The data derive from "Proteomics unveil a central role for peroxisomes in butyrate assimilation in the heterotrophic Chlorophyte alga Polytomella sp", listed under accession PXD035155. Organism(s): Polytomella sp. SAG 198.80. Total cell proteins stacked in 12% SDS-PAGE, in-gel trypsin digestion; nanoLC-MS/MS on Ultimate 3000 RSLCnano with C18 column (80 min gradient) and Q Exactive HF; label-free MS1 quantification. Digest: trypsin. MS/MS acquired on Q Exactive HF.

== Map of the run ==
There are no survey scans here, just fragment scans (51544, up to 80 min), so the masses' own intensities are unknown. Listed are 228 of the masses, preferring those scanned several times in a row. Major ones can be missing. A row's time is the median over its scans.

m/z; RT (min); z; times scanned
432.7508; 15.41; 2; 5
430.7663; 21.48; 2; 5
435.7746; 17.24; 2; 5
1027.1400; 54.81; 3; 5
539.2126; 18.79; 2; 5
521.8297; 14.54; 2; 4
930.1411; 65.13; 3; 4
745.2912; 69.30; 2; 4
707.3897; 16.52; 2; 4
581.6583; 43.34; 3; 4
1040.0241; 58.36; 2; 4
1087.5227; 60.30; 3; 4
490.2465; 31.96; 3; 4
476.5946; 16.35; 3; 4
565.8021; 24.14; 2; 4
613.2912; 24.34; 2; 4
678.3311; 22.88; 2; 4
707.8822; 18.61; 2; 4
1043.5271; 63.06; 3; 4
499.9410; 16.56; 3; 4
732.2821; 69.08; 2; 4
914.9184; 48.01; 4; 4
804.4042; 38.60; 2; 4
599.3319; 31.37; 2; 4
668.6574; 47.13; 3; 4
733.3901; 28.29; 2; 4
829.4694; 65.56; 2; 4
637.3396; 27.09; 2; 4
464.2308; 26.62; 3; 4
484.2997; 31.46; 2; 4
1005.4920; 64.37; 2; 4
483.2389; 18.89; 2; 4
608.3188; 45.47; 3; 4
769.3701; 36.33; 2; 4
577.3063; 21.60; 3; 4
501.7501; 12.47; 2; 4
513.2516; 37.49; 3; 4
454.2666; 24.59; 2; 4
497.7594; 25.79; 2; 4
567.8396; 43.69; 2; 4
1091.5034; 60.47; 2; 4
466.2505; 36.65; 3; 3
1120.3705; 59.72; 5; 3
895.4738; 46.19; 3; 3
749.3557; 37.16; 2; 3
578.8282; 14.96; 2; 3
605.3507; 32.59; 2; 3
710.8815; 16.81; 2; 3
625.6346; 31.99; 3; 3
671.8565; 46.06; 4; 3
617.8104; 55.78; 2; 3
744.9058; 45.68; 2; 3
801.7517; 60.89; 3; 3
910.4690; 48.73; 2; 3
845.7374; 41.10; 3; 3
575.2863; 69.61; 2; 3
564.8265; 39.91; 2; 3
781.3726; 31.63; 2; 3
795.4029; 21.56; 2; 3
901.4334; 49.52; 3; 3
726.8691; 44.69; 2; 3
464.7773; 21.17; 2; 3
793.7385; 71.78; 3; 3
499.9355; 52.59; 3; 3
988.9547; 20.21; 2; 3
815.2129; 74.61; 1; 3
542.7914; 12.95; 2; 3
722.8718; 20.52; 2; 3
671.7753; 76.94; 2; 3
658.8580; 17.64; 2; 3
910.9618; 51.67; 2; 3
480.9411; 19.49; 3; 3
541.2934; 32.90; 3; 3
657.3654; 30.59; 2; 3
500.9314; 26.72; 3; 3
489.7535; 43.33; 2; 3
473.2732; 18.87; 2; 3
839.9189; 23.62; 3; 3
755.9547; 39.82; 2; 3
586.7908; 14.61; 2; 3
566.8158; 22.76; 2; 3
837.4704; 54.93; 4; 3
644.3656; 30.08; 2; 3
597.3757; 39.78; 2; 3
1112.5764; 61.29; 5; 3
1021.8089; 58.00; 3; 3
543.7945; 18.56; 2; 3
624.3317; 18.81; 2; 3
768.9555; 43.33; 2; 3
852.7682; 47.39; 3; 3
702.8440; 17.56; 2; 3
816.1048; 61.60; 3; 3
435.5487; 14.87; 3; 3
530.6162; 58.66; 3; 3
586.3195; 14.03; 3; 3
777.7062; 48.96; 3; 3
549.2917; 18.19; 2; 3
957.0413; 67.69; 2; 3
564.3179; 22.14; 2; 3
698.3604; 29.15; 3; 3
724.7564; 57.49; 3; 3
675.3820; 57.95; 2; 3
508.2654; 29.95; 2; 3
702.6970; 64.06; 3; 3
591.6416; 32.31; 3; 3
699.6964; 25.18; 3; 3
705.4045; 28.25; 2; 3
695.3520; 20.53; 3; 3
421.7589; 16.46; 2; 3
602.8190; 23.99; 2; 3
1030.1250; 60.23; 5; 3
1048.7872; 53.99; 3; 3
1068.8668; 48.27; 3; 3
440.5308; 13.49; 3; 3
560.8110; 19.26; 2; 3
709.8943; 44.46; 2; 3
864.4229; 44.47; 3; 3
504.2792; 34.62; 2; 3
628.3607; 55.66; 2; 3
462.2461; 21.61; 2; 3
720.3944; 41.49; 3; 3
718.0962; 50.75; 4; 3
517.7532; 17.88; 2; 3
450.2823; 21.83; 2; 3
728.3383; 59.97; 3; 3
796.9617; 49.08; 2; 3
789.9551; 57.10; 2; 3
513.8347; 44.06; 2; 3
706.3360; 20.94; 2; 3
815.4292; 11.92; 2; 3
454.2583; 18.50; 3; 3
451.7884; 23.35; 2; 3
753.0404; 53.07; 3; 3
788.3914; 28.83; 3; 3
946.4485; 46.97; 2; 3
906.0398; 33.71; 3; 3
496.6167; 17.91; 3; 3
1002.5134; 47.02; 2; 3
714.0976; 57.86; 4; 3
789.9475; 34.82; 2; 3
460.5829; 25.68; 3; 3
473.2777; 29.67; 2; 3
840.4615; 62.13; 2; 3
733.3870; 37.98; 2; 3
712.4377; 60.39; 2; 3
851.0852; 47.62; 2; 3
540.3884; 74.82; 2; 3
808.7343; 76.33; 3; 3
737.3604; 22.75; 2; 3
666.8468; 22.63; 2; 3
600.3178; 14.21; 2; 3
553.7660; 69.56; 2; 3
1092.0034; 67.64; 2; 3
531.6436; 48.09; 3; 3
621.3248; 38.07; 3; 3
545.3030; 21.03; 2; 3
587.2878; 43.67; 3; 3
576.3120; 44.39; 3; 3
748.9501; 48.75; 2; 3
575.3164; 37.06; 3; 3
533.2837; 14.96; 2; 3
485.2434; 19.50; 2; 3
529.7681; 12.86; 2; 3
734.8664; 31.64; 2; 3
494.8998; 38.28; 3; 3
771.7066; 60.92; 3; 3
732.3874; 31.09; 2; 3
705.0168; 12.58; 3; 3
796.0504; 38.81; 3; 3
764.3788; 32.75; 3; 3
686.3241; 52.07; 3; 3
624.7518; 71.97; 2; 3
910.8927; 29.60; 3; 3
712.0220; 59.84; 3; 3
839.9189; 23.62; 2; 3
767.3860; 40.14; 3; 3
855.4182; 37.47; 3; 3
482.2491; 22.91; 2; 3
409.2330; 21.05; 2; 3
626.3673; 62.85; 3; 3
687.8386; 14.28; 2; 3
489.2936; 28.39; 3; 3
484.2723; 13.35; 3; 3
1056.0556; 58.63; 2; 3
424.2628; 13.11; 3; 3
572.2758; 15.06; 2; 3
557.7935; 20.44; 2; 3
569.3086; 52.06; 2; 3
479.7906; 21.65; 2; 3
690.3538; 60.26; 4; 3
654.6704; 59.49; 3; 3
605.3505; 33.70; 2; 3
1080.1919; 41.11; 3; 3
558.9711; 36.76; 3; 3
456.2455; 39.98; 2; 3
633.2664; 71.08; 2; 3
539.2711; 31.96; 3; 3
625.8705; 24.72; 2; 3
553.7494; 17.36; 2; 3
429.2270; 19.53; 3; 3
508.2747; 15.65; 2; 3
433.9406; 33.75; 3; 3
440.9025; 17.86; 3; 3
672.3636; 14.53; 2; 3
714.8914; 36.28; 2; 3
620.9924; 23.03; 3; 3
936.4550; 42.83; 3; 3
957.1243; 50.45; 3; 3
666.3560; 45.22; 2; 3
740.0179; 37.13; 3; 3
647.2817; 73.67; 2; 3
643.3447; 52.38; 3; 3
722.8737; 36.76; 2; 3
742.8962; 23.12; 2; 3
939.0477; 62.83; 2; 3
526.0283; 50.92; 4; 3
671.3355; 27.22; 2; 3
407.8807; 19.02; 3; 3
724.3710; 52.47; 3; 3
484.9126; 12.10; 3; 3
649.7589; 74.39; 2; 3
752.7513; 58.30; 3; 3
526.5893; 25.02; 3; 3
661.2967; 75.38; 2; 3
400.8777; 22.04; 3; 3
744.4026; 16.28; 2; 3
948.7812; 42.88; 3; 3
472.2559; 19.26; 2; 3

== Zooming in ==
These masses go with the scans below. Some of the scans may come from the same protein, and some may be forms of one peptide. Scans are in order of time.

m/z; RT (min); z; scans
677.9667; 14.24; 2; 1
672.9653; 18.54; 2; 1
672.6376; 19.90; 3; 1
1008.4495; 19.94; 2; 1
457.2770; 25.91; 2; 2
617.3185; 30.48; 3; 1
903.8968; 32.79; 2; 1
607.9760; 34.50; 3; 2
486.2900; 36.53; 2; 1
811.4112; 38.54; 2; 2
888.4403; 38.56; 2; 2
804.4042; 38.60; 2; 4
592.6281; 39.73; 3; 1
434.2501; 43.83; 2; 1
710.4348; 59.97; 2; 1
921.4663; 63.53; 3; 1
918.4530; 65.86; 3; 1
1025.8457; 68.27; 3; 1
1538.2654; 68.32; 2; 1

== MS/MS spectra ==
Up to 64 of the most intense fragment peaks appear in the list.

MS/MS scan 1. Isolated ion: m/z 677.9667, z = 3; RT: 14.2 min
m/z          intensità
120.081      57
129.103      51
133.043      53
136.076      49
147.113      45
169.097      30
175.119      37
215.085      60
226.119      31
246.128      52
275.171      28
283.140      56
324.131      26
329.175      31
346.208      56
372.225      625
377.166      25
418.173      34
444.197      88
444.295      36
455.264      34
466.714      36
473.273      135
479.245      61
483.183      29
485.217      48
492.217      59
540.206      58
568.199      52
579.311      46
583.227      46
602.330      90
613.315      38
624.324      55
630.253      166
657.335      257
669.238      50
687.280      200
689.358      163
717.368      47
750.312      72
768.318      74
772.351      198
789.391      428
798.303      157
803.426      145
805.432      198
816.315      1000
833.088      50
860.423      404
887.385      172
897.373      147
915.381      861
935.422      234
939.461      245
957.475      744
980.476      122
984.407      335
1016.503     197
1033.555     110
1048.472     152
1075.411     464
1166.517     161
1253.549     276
Matched peaks:
120.081	Imm-F
129.103	y1-H2O
133.043	Imm-C(cam)
147.113	y1
169.097	int(PA)
226.119	int(PGA)
275.171	y3
283.140	int(PAN)
324.131	int(EHG)
329.175	y6-H2O^2+
372.225	y4
418.173	int(NW[Oxidation]T)
455.264	y5-H2O
473.273	y5
479.245	y9^2+
483.183	int(TDEH)
485.217	int(PANW[Oxidation])
630.253	b5
657.335	y6-H2O
687.280	b6
772.351	y7-NH3
789.391	y7
798.303	b7-H2O
816.315	b7
860.423	y8
887.385	a8
897.373	b8-H2O
915.381	b8
939.461	y9-H2O
957.475	y9
1075.411	b9
Best match: FTDEHGEVC[Carbamidomethyl]PANW[Oxidation]TPGAK
Conf.: fair

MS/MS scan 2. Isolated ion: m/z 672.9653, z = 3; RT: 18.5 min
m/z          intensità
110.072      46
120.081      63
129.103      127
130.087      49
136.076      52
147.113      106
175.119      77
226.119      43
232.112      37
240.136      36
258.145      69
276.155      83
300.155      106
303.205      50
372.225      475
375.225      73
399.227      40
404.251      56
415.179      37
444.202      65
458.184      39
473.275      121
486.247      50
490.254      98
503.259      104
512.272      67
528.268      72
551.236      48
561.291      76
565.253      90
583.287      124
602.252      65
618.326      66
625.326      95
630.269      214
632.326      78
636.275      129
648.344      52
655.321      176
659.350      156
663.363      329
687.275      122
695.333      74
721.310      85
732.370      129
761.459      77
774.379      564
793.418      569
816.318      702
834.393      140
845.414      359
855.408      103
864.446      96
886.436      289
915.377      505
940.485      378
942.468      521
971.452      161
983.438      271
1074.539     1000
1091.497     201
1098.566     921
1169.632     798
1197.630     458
Matched peaks:
110.072	Imm-H
120.081	Imm-F
129.103	y1-H2O
130.087	y1-NH3
147.113	y1
226.119	int(PGA)
258.145	y3-NH3
372.225	y4
473.275	y5
659.350	y6
687.275	b6
774.379	y7
816.318	b7
845.414	y8
915.377	b8
942.468	y9
Best match: FTDEHGEVC[Carbamidomethyl]PAN[Deamidated]WTPGAK
Conf.: firm

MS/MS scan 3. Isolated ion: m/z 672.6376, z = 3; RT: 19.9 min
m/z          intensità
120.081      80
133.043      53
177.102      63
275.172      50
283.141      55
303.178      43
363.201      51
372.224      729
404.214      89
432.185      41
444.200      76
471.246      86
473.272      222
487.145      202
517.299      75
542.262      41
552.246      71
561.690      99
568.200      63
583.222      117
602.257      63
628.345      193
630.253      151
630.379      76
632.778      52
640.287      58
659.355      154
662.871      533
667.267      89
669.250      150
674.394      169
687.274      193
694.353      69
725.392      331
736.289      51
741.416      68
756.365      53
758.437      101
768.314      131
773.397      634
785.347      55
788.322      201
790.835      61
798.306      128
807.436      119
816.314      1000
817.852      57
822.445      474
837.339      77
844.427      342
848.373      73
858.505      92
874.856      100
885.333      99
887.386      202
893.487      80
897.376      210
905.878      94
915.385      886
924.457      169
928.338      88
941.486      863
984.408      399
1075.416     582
Relative to scan 2, this peptide measures about 0.98 Da lighter. The peaks in common include that scan's b6, b7, b8, y4, y5 and y6. Shifted by that mass: that scan's y7 to 773.397, y8 to 844.427, y9 to 941.486.
Matched peaks:
120.081	Imm-F
133.043	Imm-C(cam)
275.172	y3
283.141	int(PAN)
372.224	y4
471.246	y9^2+
473.272	y5
542.262	y10-H2O^2+
602.257	a5
630.253	b5
659.355	y6
687.274	b6
756.365	y7-NH3
773.397	y7
788.322	a7
798.306	b7-H2O
816.314	b7
844.427	y8
887.386	a8
897.376	b8-H2O
915.385	b8
924.457	y9-NH3
941.486	y9
1075.416	b9
Best match: FTDEHGEVC[Carbamidomethyl]PANWTPGAK
Conf.: firm
Likely also present: QPASTVQILGAEK [z=2] - y4 404.214, y5 517.299, y6 630.379, y7 758.437

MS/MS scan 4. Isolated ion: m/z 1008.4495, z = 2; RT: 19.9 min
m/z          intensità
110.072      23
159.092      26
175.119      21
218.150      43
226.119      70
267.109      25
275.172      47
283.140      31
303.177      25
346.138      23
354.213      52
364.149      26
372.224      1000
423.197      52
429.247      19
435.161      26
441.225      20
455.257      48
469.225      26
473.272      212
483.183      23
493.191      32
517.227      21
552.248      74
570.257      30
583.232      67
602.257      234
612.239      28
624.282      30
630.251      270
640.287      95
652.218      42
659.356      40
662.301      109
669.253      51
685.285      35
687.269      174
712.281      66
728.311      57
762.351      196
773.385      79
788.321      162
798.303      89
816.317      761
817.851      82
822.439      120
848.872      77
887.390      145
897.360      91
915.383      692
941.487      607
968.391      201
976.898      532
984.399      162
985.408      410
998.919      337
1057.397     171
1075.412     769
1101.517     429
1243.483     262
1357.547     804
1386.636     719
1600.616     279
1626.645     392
The same neutral mass as scan 3, in a different charge state and at about the same time. Shared peaks include scan 3's b8, b9, y3, y4, y5, y6, y7 and y9.
Matched peaks:
110.072	Imm-H
159.092	Imm-W
218.150	y2
226.119	int(PGA)
267.109	int(EH)
275.172	y3
283.140	int(PAN)
346.138	b3-H2O
354.213	y4-H2O
364.149	b3
372.224	y4
423.197	int(HGEV)
455.257	y5-H2O
473.272	y5
483.183	int(TDEH)
493.191	b4
602.257	a5
612.239	b5-H2O
630.251	b5
659.356	y6
669.253	b6-H2O
687.269	b6
762.351	y14^2+
773.385	y7
788.321	a7
798.303	b7-H2O
816.317	b7
887.390	a8
897.360	b8-H2O
915.383	b8
941.487	y9
1057.397	b9-H2O
1075.412	b9
1101.517	y10
1243.483	b11
1357.547	b12
1386.636	y13
1626.645	b14-H2O
Best match: FTDEHGEVC[Carbamidomethyl]PANWTPGAK
Conf.: firm

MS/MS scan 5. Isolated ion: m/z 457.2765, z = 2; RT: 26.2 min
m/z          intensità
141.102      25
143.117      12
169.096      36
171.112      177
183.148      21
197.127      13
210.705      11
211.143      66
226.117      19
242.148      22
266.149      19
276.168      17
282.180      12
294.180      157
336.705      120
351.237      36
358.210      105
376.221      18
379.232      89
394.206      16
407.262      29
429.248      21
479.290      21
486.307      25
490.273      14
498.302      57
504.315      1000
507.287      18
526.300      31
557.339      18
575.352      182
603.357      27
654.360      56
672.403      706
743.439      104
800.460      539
Matched peaks:
141.102	int(AP-CO)
143.117	a2
169.096	int(AP)
171.112	b2
183.148	int(PL-CO)
211.143	int(PL)
226.117	int(GAP)
242.148	b3
266.149	int(PAP)
276.168	y2-H2O
282.180	int(APL)
294.180	y2
336.705	y6^2+
358.210	int(PLF)
379.232	int(PAPL)
407.262	y3
429.248	int(APLF)
486.307	y4-H2O
504.315	y4
507.287	b6
526.300	int(PAPLF)
575.352	y5
672.403	y6
743.439	y7
800.460	y8
Best match: IGAPAPLFK
Conf.: firm

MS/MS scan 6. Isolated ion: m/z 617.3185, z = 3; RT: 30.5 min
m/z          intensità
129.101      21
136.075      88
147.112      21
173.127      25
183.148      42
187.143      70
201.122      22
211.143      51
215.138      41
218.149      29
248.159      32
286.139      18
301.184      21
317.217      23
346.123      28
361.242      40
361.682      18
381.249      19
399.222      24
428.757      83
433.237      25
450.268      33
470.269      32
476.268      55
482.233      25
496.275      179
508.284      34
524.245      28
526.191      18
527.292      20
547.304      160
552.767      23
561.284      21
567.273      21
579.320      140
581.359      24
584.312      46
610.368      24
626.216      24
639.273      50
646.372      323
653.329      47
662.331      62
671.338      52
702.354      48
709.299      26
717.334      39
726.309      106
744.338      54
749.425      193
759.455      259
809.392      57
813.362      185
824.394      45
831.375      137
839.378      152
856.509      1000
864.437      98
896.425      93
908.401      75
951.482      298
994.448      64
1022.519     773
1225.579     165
Matched peaks:
129.101	y1-H2O
136.075	Imm-Y
147.112	y1
183.148	int(PL-CO)
187.143	int(IT-CO)
211.143	int(PL)
215.138	int(IT)
248.159	y2
286.139	int(VAD)
361.242	y3
381.249	int(PLVA)
399.222	int(LVAD)
428.757	y8^2+
470.269	b5
476.268	y4
496.275	int(PLVAD)
527.292	b6
547.304	y5
584.312	b7
646.372	y6
653.329	y12-H2O^2+
662.331	y12^2+
744.338	b8
759.455	y7
813.362	b9-H2O
831.375	b9
856.509	y8
Best match: NKGGLGGC[Carbamidomethyl]SYPLVADITK
Conf.: firm

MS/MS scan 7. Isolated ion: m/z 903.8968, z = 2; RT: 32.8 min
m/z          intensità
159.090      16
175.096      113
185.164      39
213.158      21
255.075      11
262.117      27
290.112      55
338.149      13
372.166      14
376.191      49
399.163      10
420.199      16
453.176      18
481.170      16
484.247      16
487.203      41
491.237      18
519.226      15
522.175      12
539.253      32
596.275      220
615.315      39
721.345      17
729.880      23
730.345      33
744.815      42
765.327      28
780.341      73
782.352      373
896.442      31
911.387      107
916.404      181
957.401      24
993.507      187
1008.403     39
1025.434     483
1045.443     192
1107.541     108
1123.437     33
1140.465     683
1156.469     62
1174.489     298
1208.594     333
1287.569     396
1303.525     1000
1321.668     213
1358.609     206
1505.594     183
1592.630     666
Matched peaks:
159.090	Imm-W
262.117	b3
372.166	int(GGWA)
491.237	a5
519.226	b5
615.315	y7
730.345	y8
916.404	y10
1045.443	y11
1156.469	y12-H2O
1174.489	y12
1287.569	y13
1358.609	y14
Best match: FGGWALEEGEDAAGSGPR as its M+1 isotope
Conf.: good

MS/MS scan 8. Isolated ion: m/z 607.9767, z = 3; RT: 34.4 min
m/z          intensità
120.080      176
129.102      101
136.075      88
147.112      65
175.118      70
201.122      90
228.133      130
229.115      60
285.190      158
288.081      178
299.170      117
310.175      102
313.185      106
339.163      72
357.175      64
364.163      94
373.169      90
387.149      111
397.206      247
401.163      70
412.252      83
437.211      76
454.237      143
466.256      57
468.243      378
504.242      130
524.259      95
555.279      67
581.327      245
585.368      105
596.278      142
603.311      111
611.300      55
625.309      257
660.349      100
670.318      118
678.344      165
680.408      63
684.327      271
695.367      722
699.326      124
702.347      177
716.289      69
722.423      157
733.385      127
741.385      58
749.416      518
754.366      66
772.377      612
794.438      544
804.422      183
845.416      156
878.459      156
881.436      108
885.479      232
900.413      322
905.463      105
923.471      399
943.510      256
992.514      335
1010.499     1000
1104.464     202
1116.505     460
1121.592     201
Matched peaks:
129.102	y1-H2O
136.075	Imm-Y
147.112	y1
201.122	int(IS)
228.133	int(NL)
229.115	int(DI)
285.190	a4
288.081	int(N[Deamidated]GD)
299.170	int(NLA)
310.175	y2
313.185	b4
373.169	int(GDIS)
387.149	int(VN[Deamidated]GD)
397.206	y3
401.163	int(N[Deamidated]GDI)
412.252	b5
468.243	y4
581.327	y5
611.300	y11-NH3^2+
678.344	y6-NH3
695.367	y6
699.326	b8
794.438	y7
881.436	b10-H2O
905.463	y8-H2O
923.471	y8
1010.499	y9
Best match: AGAIVN[Deamidated]GDISEVNLASYK
Conf.: good

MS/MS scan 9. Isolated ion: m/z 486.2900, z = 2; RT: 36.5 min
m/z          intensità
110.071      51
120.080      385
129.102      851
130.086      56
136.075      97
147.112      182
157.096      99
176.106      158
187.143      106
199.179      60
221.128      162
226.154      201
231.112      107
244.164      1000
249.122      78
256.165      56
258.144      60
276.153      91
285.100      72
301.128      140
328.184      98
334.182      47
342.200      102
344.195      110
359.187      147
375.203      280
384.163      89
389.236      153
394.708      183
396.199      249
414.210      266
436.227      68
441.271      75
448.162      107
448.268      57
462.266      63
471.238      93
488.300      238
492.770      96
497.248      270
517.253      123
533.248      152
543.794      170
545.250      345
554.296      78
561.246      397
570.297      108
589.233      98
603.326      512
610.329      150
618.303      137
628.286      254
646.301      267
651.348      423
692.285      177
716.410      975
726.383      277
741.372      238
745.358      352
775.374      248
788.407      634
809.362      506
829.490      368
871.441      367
Matched peaks:
129.102	y1-H2O
130.086	y1-NH3
147.112	y1
256.165	b3
258.144	y2-H2O
276.153	y2
389.236	y3
488.300	y4
603.326	y5
716.410	y6
829.490	y7
Best match: AALLDVLEK
Conf.: firm

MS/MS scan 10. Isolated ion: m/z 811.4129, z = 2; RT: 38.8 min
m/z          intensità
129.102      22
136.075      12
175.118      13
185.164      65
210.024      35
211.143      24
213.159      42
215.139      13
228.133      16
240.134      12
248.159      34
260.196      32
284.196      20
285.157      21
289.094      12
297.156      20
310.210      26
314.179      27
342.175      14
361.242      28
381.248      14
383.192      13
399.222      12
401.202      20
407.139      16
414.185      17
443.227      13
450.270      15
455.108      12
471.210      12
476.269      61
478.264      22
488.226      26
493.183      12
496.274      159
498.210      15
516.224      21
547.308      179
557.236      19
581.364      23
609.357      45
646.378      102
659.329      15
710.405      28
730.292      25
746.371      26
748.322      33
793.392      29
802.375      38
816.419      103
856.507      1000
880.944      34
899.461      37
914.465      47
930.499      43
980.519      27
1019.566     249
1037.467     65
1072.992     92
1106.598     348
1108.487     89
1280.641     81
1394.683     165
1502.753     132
Against scan 6, this peptide measures about 228.12 Da lighter. Shared peaks include scan 6's y2, y3, y4, y5, y6 and y8. Shifted by that mass: scan 6's b8 to 516.224 (b6 here).
Matched peaks:
129.102	y1-H2O
136.075	Imm-Y
185.164	int(LV-CO)
211.143	int(PL)
213.159	int(LV)
215.139	int(IT)
228.133	b3
248.159	y2
284.196	int(LVA)
285.157	b4
289.094	int(GGC[Propionamide])
310.210	int(PLV)
314.179	a5
342.175	b5
361.242	y3
381.248	int(PLVA)
399.222	int(LVAD)
401.202	int(ADIT)
476.269	y4
488.226	a6
496.274	int(PLVAD)
498.210	b6-H2O
516.224	b6
547.308	y5
609.357	int(PLVADI)
646.378	y6
748.322	b8-H2O
856.507	y8
1019.566	y9
1106.598	y10
1280.641	y11
1394.683	y13
Best match: GGLGGC[Propionamide]SYPLVADITK
Conf.: good

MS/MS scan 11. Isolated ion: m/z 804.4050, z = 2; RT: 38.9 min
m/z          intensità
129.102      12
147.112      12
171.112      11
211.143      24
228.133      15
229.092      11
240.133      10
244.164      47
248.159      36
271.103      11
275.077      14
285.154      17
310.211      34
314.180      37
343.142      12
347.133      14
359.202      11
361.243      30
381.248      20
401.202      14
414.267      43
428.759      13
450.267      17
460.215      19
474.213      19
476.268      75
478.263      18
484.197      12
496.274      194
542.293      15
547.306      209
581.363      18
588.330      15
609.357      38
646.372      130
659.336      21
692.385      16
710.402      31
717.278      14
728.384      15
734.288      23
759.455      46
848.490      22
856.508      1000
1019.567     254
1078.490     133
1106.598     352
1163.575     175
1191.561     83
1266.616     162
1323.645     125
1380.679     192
Relative to scan 10, the neutral mass is about 14.02 Da lighter. Shared peaks include scan 10's y2, y3, y4, y5, y6, y8, y9 and y10. Shifted by that mass: scan 10's y11 to 1266.616, y13 to 1380.679.
Matched peaks:
129.102	y1-H2O
147.112	y1
171.112	int(GL)
211.143	int(PL)
228.133	b3
248.159	y2
275.077	int(GGC[Carbamidomethyl])
285.154	b4
310.211	int(PLV)
361.243	y3
381.248	int(PLVA)
401.202	int(ADIT)
428.759	y8^2+
476.268	y4
484.197	b6-H2O
496.274	int(PLVAD)
547.306	y5
609.357	int(PLVADI)
646.372	y6
734.288	b8-H2O
759.455	y7
856.508	y8
1019.567	y9
1106.598	y10
1266.616	y11
1323.645	y12
1380.679	y13
Best match: GGLGGC[Carbamidomethyl]SYPLVADITK
Conf.: firm

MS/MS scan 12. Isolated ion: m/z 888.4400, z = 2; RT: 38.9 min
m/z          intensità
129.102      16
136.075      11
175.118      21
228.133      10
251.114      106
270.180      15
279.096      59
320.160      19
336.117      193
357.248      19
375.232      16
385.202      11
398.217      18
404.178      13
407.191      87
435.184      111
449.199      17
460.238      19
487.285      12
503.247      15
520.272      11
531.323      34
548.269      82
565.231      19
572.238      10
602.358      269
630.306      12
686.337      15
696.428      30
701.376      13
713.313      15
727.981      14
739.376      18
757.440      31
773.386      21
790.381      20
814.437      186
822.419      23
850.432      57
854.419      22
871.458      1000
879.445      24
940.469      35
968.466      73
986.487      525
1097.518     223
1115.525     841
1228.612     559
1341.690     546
Matched peaks:
136.075	Imm-Y
175.118	y1
228.133	int(AGV)
270.180	int(GVL)
279.096	b2
320.160	int(YGV)
336.117	b3
375.232	y3
407.191	a4
435.184	b4
520.272	a5
531.323	y5
548.269	b5
602.358	y6
814.437	y8
822.419	y16-NH3^2+
871.458	y9
968.466	y10-H2O
986.487	y10
1097.518	y11-H2O
1115.525	y11
1228.612	y12
1341.690	y13
Best match: DYGVLIEDGPDAGVSLR
Conf.: firm

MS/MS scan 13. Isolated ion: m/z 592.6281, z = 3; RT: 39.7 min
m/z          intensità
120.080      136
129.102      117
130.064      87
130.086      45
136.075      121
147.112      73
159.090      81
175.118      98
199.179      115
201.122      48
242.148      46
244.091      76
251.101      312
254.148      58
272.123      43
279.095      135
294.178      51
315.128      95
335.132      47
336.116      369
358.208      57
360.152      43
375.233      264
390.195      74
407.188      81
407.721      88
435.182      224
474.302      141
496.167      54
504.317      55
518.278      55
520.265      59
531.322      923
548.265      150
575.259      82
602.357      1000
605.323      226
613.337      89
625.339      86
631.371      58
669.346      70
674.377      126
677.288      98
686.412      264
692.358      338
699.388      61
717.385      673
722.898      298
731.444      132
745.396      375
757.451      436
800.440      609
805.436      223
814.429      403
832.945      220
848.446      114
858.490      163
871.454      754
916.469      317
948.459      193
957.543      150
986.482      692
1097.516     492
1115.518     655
Same neutral mass as scan 12, in a different charge state. Recurring here: scan 12's y1, y3, y5, y6, y8, y9, y10 and y11.
Matched peaks:
136.075	Imm-Y
175.118	y1
201.122	int(SL)
244.091	int(DAG)
251.101	a2
279.095	b2
336.116	b3
358.208	y3-NH3
375.233	y3
407.188	a4
407.721	y8^2+
435.182	b4
474.302	y4
531.322	y5
548.265	b5
602.357	y6
717.385	y7
814.429	y8
871.454	y9
986.482	y10
1097.516	y11-H2O
1115.518	y11
Best match: DYGVLIEDGPDAGVSLR
Conf.: firm

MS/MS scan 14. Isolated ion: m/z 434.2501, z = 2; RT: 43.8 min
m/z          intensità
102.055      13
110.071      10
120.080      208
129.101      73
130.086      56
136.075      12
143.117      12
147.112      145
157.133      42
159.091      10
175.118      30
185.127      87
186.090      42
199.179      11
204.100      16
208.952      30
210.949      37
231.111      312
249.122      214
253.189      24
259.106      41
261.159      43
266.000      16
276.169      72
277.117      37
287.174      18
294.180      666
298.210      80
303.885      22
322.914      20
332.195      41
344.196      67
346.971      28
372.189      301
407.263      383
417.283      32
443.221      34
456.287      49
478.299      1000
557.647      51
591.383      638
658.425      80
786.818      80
Matched peaks:
102.055	a1
120.080	Imm-F
129.101	y1-H2O
130.086	y1-NH3
147.112	y1
157.133	int(LA-CO)
185.127	int(LA)
249.122	a2
259.106	b2-H2O
261.159	int(FL)
276.169	y2-H2O
277.117	b2
294.180	y2
298.210	int(LAL)
332.195	int(FLA)
372.189	b3-H2O
407.263	y3
443.221	b4-H2O
478.299	y4
591.383	y5
Best match: EFLALFK
Conf.: firm

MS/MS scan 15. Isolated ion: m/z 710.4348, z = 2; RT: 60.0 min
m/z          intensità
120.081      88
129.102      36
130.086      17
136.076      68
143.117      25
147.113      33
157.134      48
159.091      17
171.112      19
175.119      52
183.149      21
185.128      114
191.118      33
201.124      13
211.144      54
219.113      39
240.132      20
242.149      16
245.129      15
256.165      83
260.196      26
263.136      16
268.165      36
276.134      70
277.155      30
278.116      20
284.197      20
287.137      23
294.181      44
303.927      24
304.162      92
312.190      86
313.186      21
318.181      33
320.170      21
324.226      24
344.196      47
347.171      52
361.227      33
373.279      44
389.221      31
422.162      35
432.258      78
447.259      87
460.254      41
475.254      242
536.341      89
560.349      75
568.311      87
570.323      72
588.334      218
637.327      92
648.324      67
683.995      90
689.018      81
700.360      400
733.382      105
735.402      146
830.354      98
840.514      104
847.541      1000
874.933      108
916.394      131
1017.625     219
Matched peaks:
120.081	Imm-F
129.102	y1-H2O
130.086	y1-NH3
136.076	Imm-Y
147.113	y1
157.134	a2
185.128	b2
256.165	b3
260.196	y2
268.165	int(GIP)
276.134	int(AFG)
294.181	int(IPT-H2O)
312.190	int(IPT)
318.181	int(FGI)
347.171	int(AAFG)
373.279	y3
432.258	a5
460.254	b5
475.254	int(PTLY)
536.341	y4
588.334	int(PTLYI)
847.541	y7
1017.625	y9
Best match: LAAFGIPTLYILK
Conf.: firm

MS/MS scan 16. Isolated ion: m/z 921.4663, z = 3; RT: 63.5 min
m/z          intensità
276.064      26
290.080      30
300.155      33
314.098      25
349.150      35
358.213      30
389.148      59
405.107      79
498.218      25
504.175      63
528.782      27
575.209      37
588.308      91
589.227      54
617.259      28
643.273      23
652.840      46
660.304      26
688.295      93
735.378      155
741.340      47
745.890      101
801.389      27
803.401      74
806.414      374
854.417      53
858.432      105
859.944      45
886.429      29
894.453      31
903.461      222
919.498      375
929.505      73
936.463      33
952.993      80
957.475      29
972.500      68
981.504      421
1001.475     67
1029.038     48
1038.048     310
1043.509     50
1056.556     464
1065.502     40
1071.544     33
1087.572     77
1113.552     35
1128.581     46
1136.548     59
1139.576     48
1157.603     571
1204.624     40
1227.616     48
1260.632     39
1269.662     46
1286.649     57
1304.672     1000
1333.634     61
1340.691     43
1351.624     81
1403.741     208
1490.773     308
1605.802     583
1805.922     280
Matched peaks:
276.064	int(DC[Carbamidomethyl])
290.080	int(C[Carbamidomethyl]E)
300.155	b3
389.148	int(LDC[Carbamidomethyl])
405.107	int(DC[Carbamidomethyl]E)
504.175	int(DC[Carbamidomethyl]EV)
528.782	y9^2+
588.308	y5
589.227	b5
652.840	y11^2+
660.304	a6
688.295	b6
735.378	y6
745.890	y13^2+
803.401	y14^2+
806.414	y7
859.944	y15^2+
894.453	y16-H2O^2+
903.461	y16^2+
919.498	y8
952.993	y17^2+
957.475	b9
972.500	y18-H2O^2+
981.504	y18^2+
1029.038	y19-H2O^2+
1038.048	y19^2+
1056.556	y9
1087.572	y20^2+
1139.576	b11-H2O
1304.672	y11
1403.741	y12
1490.773	y13
1805.922	y16
Best match: ALDC[Carbamidomethyl]EVIGVSIDSVFTHLAFSQTPR
Conf.: firm

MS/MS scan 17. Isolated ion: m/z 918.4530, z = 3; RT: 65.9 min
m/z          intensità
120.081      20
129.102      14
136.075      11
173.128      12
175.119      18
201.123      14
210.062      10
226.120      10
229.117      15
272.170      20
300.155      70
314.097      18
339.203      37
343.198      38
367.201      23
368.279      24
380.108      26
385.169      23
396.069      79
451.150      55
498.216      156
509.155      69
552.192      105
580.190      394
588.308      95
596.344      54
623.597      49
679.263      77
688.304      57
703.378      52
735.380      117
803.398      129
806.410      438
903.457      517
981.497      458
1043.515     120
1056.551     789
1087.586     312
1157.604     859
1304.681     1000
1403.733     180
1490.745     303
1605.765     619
Compared with scan 16, the neutral mass is about 9.04 Da lighter. Shared peaks include scan 16's y9, y11, y12, y13, y14^2+, y16^2+, y18^2+ and y20^2+. Shifted by that mass: that scan's b5 to 580.190, b6 to 679.263.
Matched peaks:
120.081	Imm-F
173.128	int(SI-CO)
175.119	y1
201.123	int(SI)
229.117	int(LD)
272.170	y2
300.155	b3
380.108	int(LDC[Trioxidation])
396.069	int(DC[Trioxidation]E)
451.150	b4
509.155	int(LDC[Trioxidation]E)
552.192	a5
580.190	b5
588.308	y5
679.263	b6
735.380	y6
803.398	y14^2+
806.410	y7
903.457	y16^2+
981.497	y18^2+
1056.551	y9
1087.586	y20^2+
1157.604	y10
1304.681	y11
1403.733	y12
1490.745	y13
Best match: ALDC[Trioxidation]EVIGVSIDSVFTHLAFSQTPR
Conf.: good

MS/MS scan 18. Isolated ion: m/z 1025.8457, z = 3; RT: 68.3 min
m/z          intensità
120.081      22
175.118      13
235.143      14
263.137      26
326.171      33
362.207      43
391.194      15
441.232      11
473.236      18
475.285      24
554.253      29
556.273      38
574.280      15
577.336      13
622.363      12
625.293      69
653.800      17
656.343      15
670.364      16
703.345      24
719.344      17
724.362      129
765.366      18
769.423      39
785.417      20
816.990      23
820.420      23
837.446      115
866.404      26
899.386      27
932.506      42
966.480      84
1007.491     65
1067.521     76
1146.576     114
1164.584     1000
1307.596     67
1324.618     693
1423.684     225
Matched peaks:
120.081	Imm-F
175.118	y1
235.143	a2
263.137	b2
326.171	int(PLD)
362.207	b3
391.194	y3
441.232	int(PTEI)
473.236	int(PLDF)
475.285	b4
554.253	y4
574.280	y10-NH3^2+
622.363	b5
625.293	y5
653.800	y11-H2O^2+
703.345	y12-H2O^2+
724.362	y6
769.423	b6
820.420	y7-NH3
837.446	y7
932.506	b7
966.480	y8
1067.521	y9
1146.576	y10-H2O
1164.584	y10
1307.596	y11-NH3
1324.618	y11
1423.684	y12
Best match: YVVLFFYPLDFTFVC[Carbamidomethyl]PTEIVAYSER
Conf.: firm

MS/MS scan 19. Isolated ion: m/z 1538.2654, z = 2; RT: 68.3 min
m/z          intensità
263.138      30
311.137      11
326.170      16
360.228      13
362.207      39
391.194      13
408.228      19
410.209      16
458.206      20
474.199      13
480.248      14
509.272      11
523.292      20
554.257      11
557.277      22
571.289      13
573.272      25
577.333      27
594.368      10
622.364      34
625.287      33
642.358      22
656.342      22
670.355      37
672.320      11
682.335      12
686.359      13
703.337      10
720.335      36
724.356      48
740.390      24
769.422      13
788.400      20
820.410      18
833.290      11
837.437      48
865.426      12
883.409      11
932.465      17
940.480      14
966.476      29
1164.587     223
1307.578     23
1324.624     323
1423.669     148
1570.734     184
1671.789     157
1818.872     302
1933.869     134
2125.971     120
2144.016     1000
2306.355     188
The same neutral mass as scan 18, in a different charge state and at about the same time. Recurring here: scan 18's y4, y5, y6, y7, y8, y10, y11 and y12.
Matched peaks:
263.138	b2
311.137	int(FY)
326.170	int(PLD)
360.228	int(VLF)
362.207	b3
391.194	y3
408.228	int(LFF)
458.206	int(FFY)
554.257	y4
571.289	int(LFFY)
622.364	b5
625.287	y5
703.337	y12-H2O^2+
724.356	y6
769.422	b6
820.410	y7-NH3
837.437	y7
932.465	b7
966.476	y8
1164.587	y10
1307.578	y11-NH3
1324.624	y11
1423.669	y12
1570.734	y13
1671.789	y14
1818.872	y15
1933.869	y16
2125.971	y18-H2O
2144.016	y18
Best match: YVVLFFYPLDFTFVC[Carbamidomethyl]PTEIVAYSER
Conf.: firm

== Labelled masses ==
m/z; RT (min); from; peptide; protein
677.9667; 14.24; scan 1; FTDEHGEVC[Carbamidomethyl]PANW[Oxidation]TPGAK (uncertain); Peroxiredoxin (A0A7S0YR55), if the peptide is right
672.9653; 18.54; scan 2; FTDEHGEVC[Carbamidomethyl]PAN[Deamidated]WTPGAK; Peroxiredoxin (A0A7S0YR55)
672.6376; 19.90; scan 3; FTDEHGEVC[Carbamidomethyl]PANWTPGAK; Peroxiredoxin (A0A7S0YR55)
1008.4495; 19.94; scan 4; FTDEHGEVC[Carbamidomethyl]PANWTPGAK; Peroxiredoxin (A0A7S0YR55)
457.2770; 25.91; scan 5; IGAPAPLFK; Peroxiredoxin (A0A7S0YR55)
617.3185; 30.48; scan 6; NKGGLGGC[Carbamidomethyl]SYPLVADITK; Peroxiredoxin (A0A7S0YR55)
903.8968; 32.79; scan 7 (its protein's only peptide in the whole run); FGGWALEEGEDAAGSGPR as its M+1 isotope; Uncharacterized protein (A0A7S0YJA0) (rests on one peptide)
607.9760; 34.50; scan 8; AGAIVN[Deamidated]GDISEVNLASYK; Peroxiredoxin (A0A7S0YR55)
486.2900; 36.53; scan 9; AALLDVLEK; Flavodoxin-like domain-containing protein (A0A7S0VL54)
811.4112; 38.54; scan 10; GGLGGC[Propionamide]SYPLVADITK; Peroxiredoxin (A0A7S0YR55)
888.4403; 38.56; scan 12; DYGVLIEDGPDAGVSLR; Peroxiredoxin (A0A7S0YR55)
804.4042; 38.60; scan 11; GGLGGC[Carbamidomethyl]SYPLVADITK; Peroxiredoxin (A0A7S0YR55)
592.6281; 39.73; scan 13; DYGVLIEDGPDAGVSLR; Peroxiredoxin (A0A7S0YR55)
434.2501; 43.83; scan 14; EFLALFK; Uncharacterized protein (A0A7S0YPK2)
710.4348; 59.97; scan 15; LAAFGIPTLYILK; Flavodoxin-like domain-containing protein (A0A7S0VL54)
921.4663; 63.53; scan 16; ALDC[Carbamidomethyl]EVIGVSIDSVFTHLAFSQTPR; Peroxiredoxin (A0A7S0YR55)
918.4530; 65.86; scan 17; ALDC[Trioxidation]EVIGVSIDSVFTHLAFSQTPR; Peroxiredoxin (A0A7S0YR55)
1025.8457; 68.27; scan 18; YVVLFFYPLDFTFVC[Carbamidomethyl]PTEIVAYSER; Peroxiredoxin (A0A7S0YR55)
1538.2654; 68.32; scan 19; YVVLFFYPLDFTFVC[Carbamidomethyl]PTEIVAYSER; Peroxiredoxin (A0A7S0YR55)

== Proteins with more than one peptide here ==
- Scans 2, 3, 4, 5, 6, 8, 10, 11, 12, 13, 16, 17, 18 and 19: 8 peptides of Peroxiredoxin (PPAR00522_LOCUS22015, A0A7S0YR55, Polytomella parva). These scans cover residues 6-32, 35-59, 65-107, 112-128 and 165-182 of its 199 residues. Scan 1 may belong here too.
- Scans 9 and 15: 2 peptides of Flavodoxin-like domain-containing protein (PPAR00522_LOCUS20331, A0A7S0VL54, Polytomella parva). These scans cover residues 6-18 and 410-418 of its 436 residues.